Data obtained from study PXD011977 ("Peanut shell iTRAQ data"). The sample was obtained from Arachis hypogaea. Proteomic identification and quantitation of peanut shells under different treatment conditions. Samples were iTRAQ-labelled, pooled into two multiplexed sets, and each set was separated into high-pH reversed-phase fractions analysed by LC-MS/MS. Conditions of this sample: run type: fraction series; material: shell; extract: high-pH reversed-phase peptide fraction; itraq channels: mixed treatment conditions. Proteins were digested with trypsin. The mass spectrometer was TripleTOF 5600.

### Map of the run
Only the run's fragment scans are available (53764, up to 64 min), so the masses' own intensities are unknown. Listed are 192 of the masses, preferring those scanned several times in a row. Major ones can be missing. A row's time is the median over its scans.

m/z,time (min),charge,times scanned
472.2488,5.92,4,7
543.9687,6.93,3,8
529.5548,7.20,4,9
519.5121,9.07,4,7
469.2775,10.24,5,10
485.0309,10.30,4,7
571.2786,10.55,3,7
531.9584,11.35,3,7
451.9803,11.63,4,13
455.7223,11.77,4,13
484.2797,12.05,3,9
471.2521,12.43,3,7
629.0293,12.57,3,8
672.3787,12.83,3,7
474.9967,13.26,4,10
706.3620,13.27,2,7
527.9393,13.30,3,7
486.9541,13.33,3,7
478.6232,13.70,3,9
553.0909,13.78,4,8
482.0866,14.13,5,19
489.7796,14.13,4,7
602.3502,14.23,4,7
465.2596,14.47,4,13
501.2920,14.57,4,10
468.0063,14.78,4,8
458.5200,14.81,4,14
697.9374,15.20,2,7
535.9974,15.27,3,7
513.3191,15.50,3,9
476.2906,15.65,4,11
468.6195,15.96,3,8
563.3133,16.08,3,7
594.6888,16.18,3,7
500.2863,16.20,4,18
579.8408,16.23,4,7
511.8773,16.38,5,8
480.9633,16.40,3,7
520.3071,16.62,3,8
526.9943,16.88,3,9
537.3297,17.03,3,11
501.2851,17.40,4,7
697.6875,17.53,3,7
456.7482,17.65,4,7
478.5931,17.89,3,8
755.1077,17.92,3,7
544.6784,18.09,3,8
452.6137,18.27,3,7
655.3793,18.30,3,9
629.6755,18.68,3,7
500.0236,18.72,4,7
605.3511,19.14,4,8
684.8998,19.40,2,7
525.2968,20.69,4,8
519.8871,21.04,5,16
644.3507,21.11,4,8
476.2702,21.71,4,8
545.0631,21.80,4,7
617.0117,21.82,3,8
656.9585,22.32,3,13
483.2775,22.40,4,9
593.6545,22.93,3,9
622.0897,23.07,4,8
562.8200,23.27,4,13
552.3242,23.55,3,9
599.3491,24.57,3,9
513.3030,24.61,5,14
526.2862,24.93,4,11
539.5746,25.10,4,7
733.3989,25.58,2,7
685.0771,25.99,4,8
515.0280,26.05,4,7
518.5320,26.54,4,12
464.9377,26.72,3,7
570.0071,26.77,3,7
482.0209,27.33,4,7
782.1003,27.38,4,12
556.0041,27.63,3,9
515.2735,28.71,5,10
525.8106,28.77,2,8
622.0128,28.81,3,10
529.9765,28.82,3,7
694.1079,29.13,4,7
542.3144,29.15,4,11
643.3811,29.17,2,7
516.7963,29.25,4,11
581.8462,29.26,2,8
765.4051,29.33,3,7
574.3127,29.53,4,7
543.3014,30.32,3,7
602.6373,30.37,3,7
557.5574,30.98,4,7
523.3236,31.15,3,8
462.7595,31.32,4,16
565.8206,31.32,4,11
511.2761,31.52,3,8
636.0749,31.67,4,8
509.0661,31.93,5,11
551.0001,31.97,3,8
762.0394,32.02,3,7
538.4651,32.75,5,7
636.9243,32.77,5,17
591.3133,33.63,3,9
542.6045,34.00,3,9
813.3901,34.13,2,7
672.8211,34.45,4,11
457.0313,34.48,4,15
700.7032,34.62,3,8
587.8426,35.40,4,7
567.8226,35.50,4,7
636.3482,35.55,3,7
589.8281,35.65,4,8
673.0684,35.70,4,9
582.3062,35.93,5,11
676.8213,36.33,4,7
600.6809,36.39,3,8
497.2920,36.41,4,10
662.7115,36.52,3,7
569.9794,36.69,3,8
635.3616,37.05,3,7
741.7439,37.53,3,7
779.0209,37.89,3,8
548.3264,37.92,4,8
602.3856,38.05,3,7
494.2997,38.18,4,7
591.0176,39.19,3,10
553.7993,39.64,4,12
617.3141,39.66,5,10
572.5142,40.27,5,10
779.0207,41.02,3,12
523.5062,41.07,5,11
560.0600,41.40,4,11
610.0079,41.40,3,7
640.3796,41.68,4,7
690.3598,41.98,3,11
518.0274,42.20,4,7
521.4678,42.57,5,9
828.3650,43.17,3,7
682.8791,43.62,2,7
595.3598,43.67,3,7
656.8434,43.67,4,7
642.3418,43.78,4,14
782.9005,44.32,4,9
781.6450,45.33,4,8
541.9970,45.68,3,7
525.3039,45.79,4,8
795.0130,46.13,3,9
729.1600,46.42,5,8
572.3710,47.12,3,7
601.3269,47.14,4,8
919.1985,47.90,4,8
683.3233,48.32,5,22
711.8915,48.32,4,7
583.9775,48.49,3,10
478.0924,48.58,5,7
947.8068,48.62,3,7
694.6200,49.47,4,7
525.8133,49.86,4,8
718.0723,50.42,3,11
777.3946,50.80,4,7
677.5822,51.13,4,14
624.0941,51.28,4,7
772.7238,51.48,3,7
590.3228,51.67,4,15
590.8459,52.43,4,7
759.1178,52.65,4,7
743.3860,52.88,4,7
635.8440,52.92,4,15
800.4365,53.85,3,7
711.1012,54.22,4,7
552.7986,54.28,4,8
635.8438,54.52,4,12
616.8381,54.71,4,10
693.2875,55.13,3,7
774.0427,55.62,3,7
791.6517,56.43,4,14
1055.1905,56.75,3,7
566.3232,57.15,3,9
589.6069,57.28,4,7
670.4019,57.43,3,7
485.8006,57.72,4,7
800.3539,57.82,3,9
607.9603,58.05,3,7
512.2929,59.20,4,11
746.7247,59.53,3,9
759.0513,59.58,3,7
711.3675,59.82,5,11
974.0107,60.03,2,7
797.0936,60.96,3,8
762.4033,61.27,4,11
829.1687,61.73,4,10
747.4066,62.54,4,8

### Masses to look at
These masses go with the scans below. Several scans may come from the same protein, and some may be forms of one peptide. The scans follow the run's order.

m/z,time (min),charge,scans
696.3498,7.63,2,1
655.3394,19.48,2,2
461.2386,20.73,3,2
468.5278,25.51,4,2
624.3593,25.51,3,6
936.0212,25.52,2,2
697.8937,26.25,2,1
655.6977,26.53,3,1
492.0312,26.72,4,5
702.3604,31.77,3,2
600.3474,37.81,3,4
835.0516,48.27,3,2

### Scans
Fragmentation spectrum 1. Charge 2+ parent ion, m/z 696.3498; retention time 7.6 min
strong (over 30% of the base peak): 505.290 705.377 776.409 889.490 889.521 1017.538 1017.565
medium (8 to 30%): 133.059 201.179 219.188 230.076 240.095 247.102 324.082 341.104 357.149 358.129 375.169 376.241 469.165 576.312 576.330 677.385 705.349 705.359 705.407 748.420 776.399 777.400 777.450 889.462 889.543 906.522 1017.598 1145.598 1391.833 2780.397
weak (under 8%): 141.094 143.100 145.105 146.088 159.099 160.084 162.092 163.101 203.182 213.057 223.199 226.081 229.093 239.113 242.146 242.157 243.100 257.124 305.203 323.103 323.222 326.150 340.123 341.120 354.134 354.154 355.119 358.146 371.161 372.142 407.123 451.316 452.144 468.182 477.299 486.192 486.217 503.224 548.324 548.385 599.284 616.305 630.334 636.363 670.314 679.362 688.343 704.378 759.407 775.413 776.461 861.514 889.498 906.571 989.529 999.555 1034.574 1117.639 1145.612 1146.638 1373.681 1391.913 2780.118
Top candidate: (itraq8)-AEAEALQQNN, 99%
Assignments: b5 = 776.409; b6 = 889.490; b4 = 705.377; b2 = 505.290; b7 = 1017.565; y2-NH3 = 230.076; y2 = 247.102; b3 = 576.330; y3-H2O = 357.149; y1 = 133.059; y3-NH3 = 358.129; y3 = 375.169; y4-NH3 = 486.192; a2 = 477.299; b7-H2O = 999.555; a3 = 548.324; b8 = 1145.612; y2-H2O = 229.093; y4 = 503.224; y5-NH3 = 599.284; y5 = 616.305; y6-NH3 = 670.314

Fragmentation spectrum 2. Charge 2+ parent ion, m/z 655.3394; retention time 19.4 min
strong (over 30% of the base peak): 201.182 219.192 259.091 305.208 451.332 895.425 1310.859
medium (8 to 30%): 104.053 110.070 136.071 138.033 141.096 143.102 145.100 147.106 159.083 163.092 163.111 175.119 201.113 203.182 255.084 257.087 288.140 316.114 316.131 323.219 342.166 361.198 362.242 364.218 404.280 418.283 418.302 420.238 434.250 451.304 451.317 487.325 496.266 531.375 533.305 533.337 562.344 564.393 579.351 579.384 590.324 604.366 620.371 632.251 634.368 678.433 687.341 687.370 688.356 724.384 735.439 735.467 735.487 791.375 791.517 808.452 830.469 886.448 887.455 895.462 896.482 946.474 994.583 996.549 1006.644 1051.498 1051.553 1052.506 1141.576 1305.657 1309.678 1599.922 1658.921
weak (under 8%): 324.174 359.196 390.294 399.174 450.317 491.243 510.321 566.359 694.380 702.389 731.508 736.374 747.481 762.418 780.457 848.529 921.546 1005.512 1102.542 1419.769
Top candidate: (ac)-AAMMQGVQK(itraq8), 90%
Assignments: y1 = 451.317; b3 = 316.131; M immonium = 104.053; y2-NH3 = 562.344; y2 = 579.384; b6 = 632.251; y6 = 994.583; a3 = 288.140; y4 = 735.467; y3 = 678.433

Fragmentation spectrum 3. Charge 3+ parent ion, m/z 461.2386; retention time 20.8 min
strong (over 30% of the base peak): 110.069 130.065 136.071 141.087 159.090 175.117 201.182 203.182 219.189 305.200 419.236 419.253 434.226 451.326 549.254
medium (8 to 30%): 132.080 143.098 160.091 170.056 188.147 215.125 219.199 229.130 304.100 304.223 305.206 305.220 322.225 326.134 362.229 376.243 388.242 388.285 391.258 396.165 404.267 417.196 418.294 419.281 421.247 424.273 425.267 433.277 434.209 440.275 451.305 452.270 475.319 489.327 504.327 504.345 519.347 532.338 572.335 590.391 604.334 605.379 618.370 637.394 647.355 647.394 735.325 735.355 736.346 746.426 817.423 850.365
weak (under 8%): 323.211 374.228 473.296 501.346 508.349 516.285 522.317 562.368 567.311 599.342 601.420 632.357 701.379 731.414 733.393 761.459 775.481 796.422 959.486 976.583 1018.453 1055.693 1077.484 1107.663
Top candidate: (itraq8)-NIDWDGMAR, 98%
Assignments: b1 = 419.253; W immonium = 159.090; y1 = 175.117; y4 = 434.226; y5 = 549.254; b3 = 647.355; y2-NH3 = 229.130; b2 = 532.338; a2 = 504.345; a1 = 391.258; y4-NH3 = 417.196; y6 = 735.325; y7 = 850.365

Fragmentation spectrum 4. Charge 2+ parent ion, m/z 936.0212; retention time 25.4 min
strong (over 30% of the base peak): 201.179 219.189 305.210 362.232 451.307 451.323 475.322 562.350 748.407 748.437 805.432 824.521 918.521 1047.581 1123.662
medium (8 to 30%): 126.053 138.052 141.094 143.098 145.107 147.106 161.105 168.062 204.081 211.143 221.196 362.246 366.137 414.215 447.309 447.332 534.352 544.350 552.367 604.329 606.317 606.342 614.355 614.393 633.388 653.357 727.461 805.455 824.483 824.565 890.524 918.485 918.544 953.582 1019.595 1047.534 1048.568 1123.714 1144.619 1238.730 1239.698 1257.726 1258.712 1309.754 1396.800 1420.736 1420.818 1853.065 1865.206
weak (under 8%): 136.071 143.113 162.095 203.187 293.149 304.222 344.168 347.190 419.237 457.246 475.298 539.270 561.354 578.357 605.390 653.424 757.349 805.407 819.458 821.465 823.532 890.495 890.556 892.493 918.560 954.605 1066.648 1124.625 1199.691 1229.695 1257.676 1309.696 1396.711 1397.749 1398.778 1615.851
Top candidate: (itraq8)-GLSADGIEPLYK(itraq8), 99%
Assignments: b5 = 748.407; y4 = 824.521; y1 = 451.323; b8 = 1047.581; b2 = 475.322; b7 = 918.521; y7 = 1123.662; b1 = 362.232; b3 = 562.350; b6 = 805.432; whole tag = 305.210; y2 = 614.393; b4 = 633.388; a7 = 890.524; b11 = 1420.736; b9 = 1144.619; b10-H2O = 1239.698; b3-H2O = 544.350; y9 = 1309.754; y3 = 727.461; a3 = 534.352; y6 = 1066.648; a4 = 605.390; b10 = 1257.676

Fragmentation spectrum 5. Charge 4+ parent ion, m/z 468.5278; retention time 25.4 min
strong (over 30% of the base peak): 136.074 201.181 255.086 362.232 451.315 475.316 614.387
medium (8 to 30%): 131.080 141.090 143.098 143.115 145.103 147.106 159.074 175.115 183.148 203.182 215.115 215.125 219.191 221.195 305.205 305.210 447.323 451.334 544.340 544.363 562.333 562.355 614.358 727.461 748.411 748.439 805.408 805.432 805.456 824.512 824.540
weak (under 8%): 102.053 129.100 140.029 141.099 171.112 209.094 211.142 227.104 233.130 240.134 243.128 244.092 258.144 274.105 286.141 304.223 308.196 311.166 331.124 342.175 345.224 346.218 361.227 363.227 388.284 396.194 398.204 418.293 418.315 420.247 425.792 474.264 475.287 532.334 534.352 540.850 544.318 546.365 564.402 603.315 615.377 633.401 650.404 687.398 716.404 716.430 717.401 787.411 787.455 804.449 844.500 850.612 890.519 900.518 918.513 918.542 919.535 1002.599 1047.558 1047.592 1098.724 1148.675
Same neutral mass as scan 4, in a different charge state and at about the same time. Shared peaks include that scan's b5, b6, b7, b8, y1, y2, y3 and y4.
Top candidate: (itraq8)-GLSADGIEPLYK(itraq8), 99%
Assignments: b1 = 362.232; Y immonium = 136.074; y1 = 451.315; y2 = 614.387; b2 = 475.316; b3-H2O = 544.340; whole tag = 305.210; a2 = 447.323; b6 = 805.432; b3 = 562.355; b5 = 748.411; y3 = 727.461; y7 2+ = 562.333; y4 = 824.512; int(ADG) = 244.092; b8 = 1047.558; int(DGI) = 286.141; E immonium = 102.053; b4-H2O = 615.377; a3 = 534.352; b7 = 918.513; a7 = 890.519; b6-H2O = 787.411; int(SADG) = 331.124

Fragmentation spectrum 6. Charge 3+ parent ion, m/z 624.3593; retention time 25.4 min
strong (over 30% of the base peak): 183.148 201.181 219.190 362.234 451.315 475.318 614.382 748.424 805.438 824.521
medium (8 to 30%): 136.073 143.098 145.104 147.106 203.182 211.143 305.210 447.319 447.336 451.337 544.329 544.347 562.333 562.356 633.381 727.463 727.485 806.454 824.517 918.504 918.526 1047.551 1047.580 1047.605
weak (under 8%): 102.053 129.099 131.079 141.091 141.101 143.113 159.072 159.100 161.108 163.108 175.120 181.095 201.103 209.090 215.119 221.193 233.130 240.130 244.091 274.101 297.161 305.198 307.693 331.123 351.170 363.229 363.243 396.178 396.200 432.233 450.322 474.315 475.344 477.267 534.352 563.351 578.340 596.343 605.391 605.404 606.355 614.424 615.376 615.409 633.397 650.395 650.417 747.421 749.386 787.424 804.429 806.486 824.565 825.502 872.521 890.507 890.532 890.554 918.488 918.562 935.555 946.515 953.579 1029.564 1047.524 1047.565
The same neutral mass as scan 5, in a different charge state and at about the same time. The peaks in common include that scan's b6, b7, b8, y1, y2, y3, y4 and y7 2+.
Top candidate: (itraq8)-GLSADGIEPLYK(itraq8), 99%
Assignments: b6 = 805.438; y2 = 614.382; y1 = 451.315; b5 = 748.424; b1 = 362.234; int(PL-CO) = 183.148; b2 = 475.318; b7 = 918.526; b3 = 562.356; b3-H2O = 544.347; y3 = 727.463; int(PL) = 211.143; a2 = 447.319; b4 = 633.381; y7 2+ = 562.333; whole tag = 305.210; y4 = 824.517; b8 = 1047.565; b6-H2O = 787.424; a3 = 534.352; int(SAD) = 274.101; int(ADG) = 244.091; a4 = 605.391; y5-H2O = 935.555; int(SADG) = 331.123; y2 2+ = 307.693; b4-H2O = 615.376; b8-H2O = 1029.564; y5 = 953.579

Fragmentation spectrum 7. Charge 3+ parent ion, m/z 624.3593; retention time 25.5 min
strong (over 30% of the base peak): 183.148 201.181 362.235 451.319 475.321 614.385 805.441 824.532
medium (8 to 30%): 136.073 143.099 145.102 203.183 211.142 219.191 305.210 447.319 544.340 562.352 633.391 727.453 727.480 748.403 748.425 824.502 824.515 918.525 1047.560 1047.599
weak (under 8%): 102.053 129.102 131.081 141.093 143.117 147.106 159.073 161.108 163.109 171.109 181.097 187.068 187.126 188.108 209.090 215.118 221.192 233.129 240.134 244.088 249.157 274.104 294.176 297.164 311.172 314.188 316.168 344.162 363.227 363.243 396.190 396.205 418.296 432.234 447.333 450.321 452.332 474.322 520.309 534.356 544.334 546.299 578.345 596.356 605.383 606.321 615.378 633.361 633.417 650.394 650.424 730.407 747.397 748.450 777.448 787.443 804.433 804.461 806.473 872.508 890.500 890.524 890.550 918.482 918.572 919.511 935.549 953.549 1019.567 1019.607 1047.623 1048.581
Same precursor as scan 6 and at about the same time. Recurring here: scan 6's b4, b6, b7, b8, y1, y2, y3 and y4.
Top candidate: (itraq8)-GLSADGIEPLYK(itraq8), 99%
Assignments: b6 = 805.441; y2 = 614.385; y1 = 451.319; b1 = 362.235; b2 = 475.321; b3 = 562.352; b5 = 748.403; b8 = 1047.560; b7 = 918.525; Y immonium = 136.073; a2 = 447.319; b3-H2O = 544.340; y3 = 727.453; b4 = 633.391; y4 = 824.515; a7 = 890.524; a3 = 534.356; y5-H2O = 935.549; int(SAD) = 274.104; b4-H2O = 615.378; a8 = 1019.567; y5 = 953.549; b5-H2O = 730.407

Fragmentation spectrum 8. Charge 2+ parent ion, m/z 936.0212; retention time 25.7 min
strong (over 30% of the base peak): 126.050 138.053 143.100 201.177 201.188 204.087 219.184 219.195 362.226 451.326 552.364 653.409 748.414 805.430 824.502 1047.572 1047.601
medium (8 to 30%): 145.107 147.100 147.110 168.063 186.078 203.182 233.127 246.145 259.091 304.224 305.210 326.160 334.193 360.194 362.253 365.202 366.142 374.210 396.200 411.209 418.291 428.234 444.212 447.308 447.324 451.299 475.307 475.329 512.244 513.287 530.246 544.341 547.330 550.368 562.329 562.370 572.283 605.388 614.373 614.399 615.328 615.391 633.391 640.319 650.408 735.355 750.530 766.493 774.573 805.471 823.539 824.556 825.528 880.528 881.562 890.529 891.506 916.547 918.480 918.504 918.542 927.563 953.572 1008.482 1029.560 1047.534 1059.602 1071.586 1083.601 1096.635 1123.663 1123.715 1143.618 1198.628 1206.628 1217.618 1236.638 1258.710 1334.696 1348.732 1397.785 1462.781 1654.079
Same precursor as scan 4 and at about the same time. Shared peaks include that scan's b4, b5, b6, b7, b8, y1, y4 and y7.
Top candidate: (itraq8)-GLSADGIEPLYK(itraq8), 99%
Assignments: y1 = 451.326; b5 = 748.414; y4 = 824.502; b8 = 1047.572; b6 = 805.430; whole tag = 305.210; b3-H2O = 544.341; b4 = 633.391; a2 = 447.324; b7 = 918.504; y7 = 1123.663; b8-H2O = 1029.560; y5 = 953.572; a4 = 605.388; a7 = 890.529; y2 = 614.373; y7 2+ = 562.329

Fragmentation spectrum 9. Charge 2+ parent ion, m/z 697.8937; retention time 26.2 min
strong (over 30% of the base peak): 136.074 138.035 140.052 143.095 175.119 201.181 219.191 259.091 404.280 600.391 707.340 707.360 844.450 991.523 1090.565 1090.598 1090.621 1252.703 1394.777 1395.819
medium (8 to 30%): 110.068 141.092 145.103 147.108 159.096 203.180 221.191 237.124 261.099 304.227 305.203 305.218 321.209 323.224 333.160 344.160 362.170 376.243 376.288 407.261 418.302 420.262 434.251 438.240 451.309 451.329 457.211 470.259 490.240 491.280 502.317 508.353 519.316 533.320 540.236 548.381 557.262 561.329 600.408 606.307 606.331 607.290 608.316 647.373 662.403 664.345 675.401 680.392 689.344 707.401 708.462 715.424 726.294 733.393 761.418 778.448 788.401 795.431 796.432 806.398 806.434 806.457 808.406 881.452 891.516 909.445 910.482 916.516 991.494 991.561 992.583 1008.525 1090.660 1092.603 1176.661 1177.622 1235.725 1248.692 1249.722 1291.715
Top candidate: (itraq8)-VFEDNVIVR, 50% / (itraq8)-VFEDNVLVR, 50%
The sequence fits with Ile and with Leu.
Assignments (best match): y1 = 175.119; b1 = 404.280; y8 = 991.523; y5 = 600.391; y7 = 844.450; y6 = 715.424; b3 = 680.392; b6-NH3 = 991.494; a1 = 376.288; b5 = 909.445; b6 = 1008.525; b4 = 795.431

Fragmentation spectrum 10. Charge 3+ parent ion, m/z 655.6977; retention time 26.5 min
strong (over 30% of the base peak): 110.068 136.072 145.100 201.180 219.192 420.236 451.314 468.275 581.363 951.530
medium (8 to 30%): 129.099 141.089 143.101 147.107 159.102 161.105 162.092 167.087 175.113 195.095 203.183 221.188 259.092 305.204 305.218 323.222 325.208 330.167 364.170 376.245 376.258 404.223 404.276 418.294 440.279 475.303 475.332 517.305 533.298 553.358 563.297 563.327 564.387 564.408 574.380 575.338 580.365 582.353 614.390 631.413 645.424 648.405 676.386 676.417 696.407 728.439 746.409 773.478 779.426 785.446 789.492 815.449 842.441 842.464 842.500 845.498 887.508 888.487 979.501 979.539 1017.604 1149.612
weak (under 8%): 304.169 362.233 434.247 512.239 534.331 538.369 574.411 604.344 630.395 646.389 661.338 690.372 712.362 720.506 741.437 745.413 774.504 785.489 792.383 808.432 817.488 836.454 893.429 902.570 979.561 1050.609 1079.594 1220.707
Top candidate: (itraq8)-YIFGGHVAAYMK(itraq8), 99%
Assignments: y1 = 451.314; b1 = 468.275; b2 = 581.363; a6 = 951.530; b6 = 979.539; b5 = 842.464; b4 = 785.446; a1 = 440.279; y2 = 582.353; b3 = 728.439; y5 = 887.508; a2 = 553.358; y3 = 745.413

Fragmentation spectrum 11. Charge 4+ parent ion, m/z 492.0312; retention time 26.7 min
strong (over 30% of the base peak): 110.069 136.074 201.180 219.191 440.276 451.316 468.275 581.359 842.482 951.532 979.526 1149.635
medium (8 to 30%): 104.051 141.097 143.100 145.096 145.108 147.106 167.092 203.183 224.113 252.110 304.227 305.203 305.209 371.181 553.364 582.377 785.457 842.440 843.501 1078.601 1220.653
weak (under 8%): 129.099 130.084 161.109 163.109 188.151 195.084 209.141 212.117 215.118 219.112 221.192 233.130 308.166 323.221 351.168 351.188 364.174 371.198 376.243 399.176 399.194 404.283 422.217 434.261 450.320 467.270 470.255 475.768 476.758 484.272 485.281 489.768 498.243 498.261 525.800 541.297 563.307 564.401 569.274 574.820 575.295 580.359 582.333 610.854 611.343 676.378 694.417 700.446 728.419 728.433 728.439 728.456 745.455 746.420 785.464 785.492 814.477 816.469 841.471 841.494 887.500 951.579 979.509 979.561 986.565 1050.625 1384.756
Same neutral mass as scan 10, at another charge and at about the same time. The peaks in common include scan 10's b1, b2, b3, b4, b5, b6, y1 and y5.
Top candidate: (itraq8)-YIFGGHVAAYMK(itraq8), 99%
Assignments: b1 = 468.275; H immonium = 110.069; Y immonium = 136.074; b5 = 842.482; y1 = 451.316; b6 = 979.526; b2 = 581.359; a6 = 951.532; b8 = 1149.635; a1 = 440.276; b7 = 1078.601; b4 = 785.457; M immonium = 104.051; b9 = 1220.653; a2 = 553.364; int(GGH) = 252.110; int(FGGH) = 399.176; y6 = 986.565; y5 = 887.500; y10 = 1384.756; a3 = 700.446; a5 = 814.477; b3 = 728.433; y6-NH3 2+ = 485.281; y4 = 816.469

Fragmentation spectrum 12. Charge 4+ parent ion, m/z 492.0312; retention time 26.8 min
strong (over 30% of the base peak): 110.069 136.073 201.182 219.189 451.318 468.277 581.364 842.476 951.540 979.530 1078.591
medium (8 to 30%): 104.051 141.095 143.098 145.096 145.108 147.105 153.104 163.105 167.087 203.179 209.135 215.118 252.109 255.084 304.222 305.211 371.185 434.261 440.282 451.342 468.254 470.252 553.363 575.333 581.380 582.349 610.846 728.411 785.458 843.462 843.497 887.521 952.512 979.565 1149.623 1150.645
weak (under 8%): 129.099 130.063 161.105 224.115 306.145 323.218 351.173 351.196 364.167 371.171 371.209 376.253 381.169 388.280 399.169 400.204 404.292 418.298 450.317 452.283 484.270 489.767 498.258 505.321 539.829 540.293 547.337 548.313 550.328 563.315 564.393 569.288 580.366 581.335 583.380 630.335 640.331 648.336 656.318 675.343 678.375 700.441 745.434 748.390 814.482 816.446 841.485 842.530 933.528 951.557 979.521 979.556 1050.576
Same precursor as scan 11 and at about the same time. Recurring here: scan 11's b1, b2, b4, b5, b6, b7, b8 and y1.
Top candidate: (itraq8)-YIFGGHVAAYMK(itraq8), 99%
Assignments: y1 = 451.318; H immonium = 110.069; Y immonium = 136.073; b5 = 842.476; b1 = 468.277; a6 = 951.540; b6 = 979.530; b2 = 581.364; b7 = 1078.591; b8 = 1149.623; a1 = 440.282; whole tag = 305.211; b4 = 785.458; b9 2+ = 610.846; y2 = 582.349; int(GGH) = 252.109; M immonium = 104.051; a2 = 553.363; a5 = 814.482; y3 = 745.434; y4 = 816.446; int(AAY) = 306.145; a3 = 700.441

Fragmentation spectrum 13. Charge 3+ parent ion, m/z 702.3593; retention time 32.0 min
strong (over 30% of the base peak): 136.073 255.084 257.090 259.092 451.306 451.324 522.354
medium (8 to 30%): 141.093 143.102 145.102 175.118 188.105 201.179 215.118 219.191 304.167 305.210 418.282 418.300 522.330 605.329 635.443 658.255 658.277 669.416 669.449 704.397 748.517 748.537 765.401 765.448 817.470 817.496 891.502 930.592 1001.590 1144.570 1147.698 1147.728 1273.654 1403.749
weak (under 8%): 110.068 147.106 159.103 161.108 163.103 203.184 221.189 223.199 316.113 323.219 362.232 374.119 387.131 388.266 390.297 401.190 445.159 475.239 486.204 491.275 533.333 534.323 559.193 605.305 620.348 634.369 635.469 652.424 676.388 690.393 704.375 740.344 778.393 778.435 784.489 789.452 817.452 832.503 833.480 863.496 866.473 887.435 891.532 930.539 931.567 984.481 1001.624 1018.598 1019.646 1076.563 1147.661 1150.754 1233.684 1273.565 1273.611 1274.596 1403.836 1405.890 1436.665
Top candidate: (itraq8)-IN(deam)TMTYDEYFAK(itraq8), 99%
Assignments: y2 = 522.354; y1 = 451.324; b1 = 418.300; b7 = 1144.570; y3 = 669.416; b4 = 765.401; b5 = 866.473; b2 = 533.333; b8 = 1273.611; b3 = 634.369; y6 = 1076.563; b9 = 1436.665; y4 = 832.503; a1 = 390.297

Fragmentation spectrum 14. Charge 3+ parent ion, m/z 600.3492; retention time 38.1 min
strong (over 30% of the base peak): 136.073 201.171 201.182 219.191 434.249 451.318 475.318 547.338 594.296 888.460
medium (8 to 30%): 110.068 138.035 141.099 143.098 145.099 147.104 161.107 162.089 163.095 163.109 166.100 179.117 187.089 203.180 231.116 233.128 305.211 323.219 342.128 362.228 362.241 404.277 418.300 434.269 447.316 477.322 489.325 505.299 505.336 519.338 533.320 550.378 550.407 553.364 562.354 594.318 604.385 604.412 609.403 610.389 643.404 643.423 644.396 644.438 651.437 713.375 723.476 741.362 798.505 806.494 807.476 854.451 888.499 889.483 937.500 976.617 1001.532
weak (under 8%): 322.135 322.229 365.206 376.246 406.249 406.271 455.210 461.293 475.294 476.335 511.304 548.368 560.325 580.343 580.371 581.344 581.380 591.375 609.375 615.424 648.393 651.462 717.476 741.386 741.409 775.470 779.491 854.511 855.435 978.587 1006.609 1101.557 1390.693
Top candidate: (itraq8)-ELPEDLFTVK(itraq8), 99%
Assignments: y1 = 451.318; b2 = 547.338; b1 = 434.249; b5 = 888.460; whole tag = 305.211; y2 = 550.378; int(PED) = 342.128; b3 = 644.396; y3 = 651.437; y4 = 798.505; a2 = 519.338; b6 = 1001.532; y6-NH3 2+ = 505.299; int(LPED) = 455.210

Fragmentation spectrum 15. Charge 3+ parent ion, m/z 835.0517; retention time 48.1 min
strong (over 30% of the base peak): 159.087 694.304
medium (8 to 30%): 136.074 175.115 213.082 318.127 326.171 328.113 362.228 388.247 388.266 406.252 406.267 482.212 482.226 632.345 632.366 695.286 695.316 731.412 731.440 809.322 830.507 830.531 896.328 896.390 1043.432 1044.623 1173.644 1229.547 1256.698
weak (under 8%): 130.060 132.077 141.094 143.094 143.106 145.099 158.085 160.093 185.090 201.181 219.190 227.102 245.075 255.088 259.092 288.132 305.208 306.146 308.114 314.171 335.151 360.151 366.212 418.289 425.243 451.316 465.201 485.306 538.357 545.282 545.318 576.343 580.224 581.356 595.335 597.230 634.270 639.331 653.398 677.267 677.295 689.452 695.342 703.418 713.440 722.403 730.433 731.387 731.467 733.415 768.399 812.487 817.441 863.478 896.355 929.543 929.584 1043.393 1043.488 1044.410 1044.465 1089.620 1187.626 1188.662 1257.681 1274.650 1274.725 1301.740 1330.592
Top candidate: (itraq8)-TPEVVVDETWFSDPDFC(cam)R, 99%
Assignments: y5 = 694.304; b3 = 632.366; b5 = 830.507; y3 = 482.212; b1 = 406.267; b4 = 731.412; int(PEV) = 326.171; y8 = 1043.432; y6 = 809.322; y2-NH3 = 318.127; int(DPD) = 328.113; b9-H2O = 1256.698; b8 = 1173.644; y3-NH3 = 465.201; y7 = 896.355; b6 = 929.543; int(PEVV) = 425.243; y5-NH3 = 677.267; y2 = 335.151; y4-NH3 = 580.224; int(VVD) = 314.171; b2-H2O = 485.306; b5-H2O = 812.487

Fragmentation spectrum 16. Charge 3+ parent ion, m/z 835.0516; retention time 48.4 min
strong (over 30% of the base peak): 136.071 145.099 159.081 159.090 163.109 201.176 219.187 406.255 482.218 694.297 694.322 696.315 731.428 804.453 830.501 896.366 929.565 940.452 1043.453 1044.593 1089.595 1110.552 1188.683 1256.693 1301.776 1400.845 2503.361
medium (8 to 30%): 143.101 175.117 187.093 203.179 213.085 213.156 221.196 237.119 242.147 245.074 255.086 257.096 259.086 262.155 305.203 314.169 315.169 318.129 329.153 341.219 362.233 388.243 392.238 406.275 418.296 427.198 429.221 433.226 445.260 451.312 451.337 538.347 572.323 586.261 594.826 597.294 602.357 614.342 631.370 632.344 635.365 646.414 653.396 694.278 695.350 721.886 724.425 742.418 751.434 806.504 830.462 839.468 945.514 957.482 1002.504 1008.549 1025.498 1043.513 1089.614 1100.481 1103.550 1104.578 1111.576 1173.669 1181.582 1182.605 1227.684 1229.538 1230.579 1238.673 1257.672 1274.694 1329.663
The same precursor as scan 15 and at about the same time. Shared peaks include scan 15's b4, b5, y3, y5 and y7.
Top candidate: (itraq8)-TPEVVVDETWFSDPDFC(cam)R, 99%
Assignments: y5 = 694.297; b5 = 830.501; b4 = 731.428; W immonium = 159.090; y7 = 896.366; b1 = 406.255; b6 = 929.565; y3 = 482.218; b7 = 1044.593; y1 = 175.117; b3 = 632.344; b9 = 1274.694; y2-NH3 = 318.129; b3-H2O = 614.342

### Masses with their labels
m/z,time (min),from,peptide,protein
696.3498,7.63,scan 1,(itraq8)-AEAEALQQNN,RRM domain-containing protein (A0A445CUG1)
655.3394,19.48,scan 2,(ac)-AAMMQGVQK(itraq8),RRM domain-containing protein (A0A445CUG1)
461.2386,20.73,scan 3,(itraq8)-NIDWDGMAR,"ATP synthase subunit d, mitochondrial (A0A444XT34)"
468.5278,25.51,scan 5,(itraq8)-GLSADGIEPLYK(itraq8),Large ribosomal subunit protein uL18 C-terminal eukaryotes domain-containing protein (A0A445BP56)
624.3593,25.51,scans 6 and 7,(itraq8)-GLSADGIEPLYK(itraq8),Large ribosomal subunit protein uL18 C-terminal eukaryotes domain-containing protein (A0A445BP56)
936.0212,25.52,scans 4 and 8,(itraq8)-GLSADGIEPLYK(itraq8),Large ribosomal subunit protein uL18 C-terminal eukaryotes domain-containing protein (A0A445BP56)
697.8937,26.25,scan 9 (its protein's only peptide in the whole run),(itraq8)-VFEDNVIVR (I or L uncertain),4-hydroxy-4-methyl-2-oxoglutarate aldolase (A0A445BAZ4) (rests on one peptide)
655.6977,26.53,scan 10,(itraq8)-YIFGGHVAAYMK(itraq8),Large ribosomal subunit protein uL18 C-terminal eukaryotes domain-containing protein (A0A445BP56)
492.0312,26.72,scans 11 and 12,(itraq8)-YIFGGHVAAYMK(itraq8),Large ribosomal subunit protein uL18 C-terminal eukaryotes domain-containing protein (A0A445BP56)
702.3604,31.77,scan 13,(itraq8)-IN(deam)TMTYDEYFAK(itraq8),"ATP synthase subunit d, mitochondrial (A0A444XT34)"
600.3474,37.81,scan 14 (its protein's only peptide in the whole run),(itraq8)-ELPEDLFTVK(itraq8),Arf-GAP domain-containing protein (A0A445D2X9) (rests on one peptide)
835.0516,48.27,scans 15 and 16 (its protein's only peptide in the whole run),(itraq8)-TPEVVVDETWFSDPDFC(cam)R,NAD-dependent epimerase/dehydratase domain-containing protein (A0A445A1J4) (rests on one peptide)

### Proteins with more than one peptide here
- Scans 1 and 2: 2 peptides of RRM domain-containing protein (Ahy_A06g029867, A0A445CUG1). These scans cover residues 208-216 and 367-376 of its 376 residues.
- Scans 3 and 13: 2 peptides of ATP synthase subunit d, mitochondrial (Ahy_A09g041504, A0A444XT34). These scans cover residues 18-26 and 138-149 of its 168 residues.
- Scans 4, 5, 6, 7, 8, 10, 11 and 12: 2 peptides of Large ribosomal subunit protein uL18 C-terminal eukaryotes domain-containing protein (Ahy_A09g046215, A0A445BP56). These scans cover residues 203-214 and 235-246 of its 308 residues.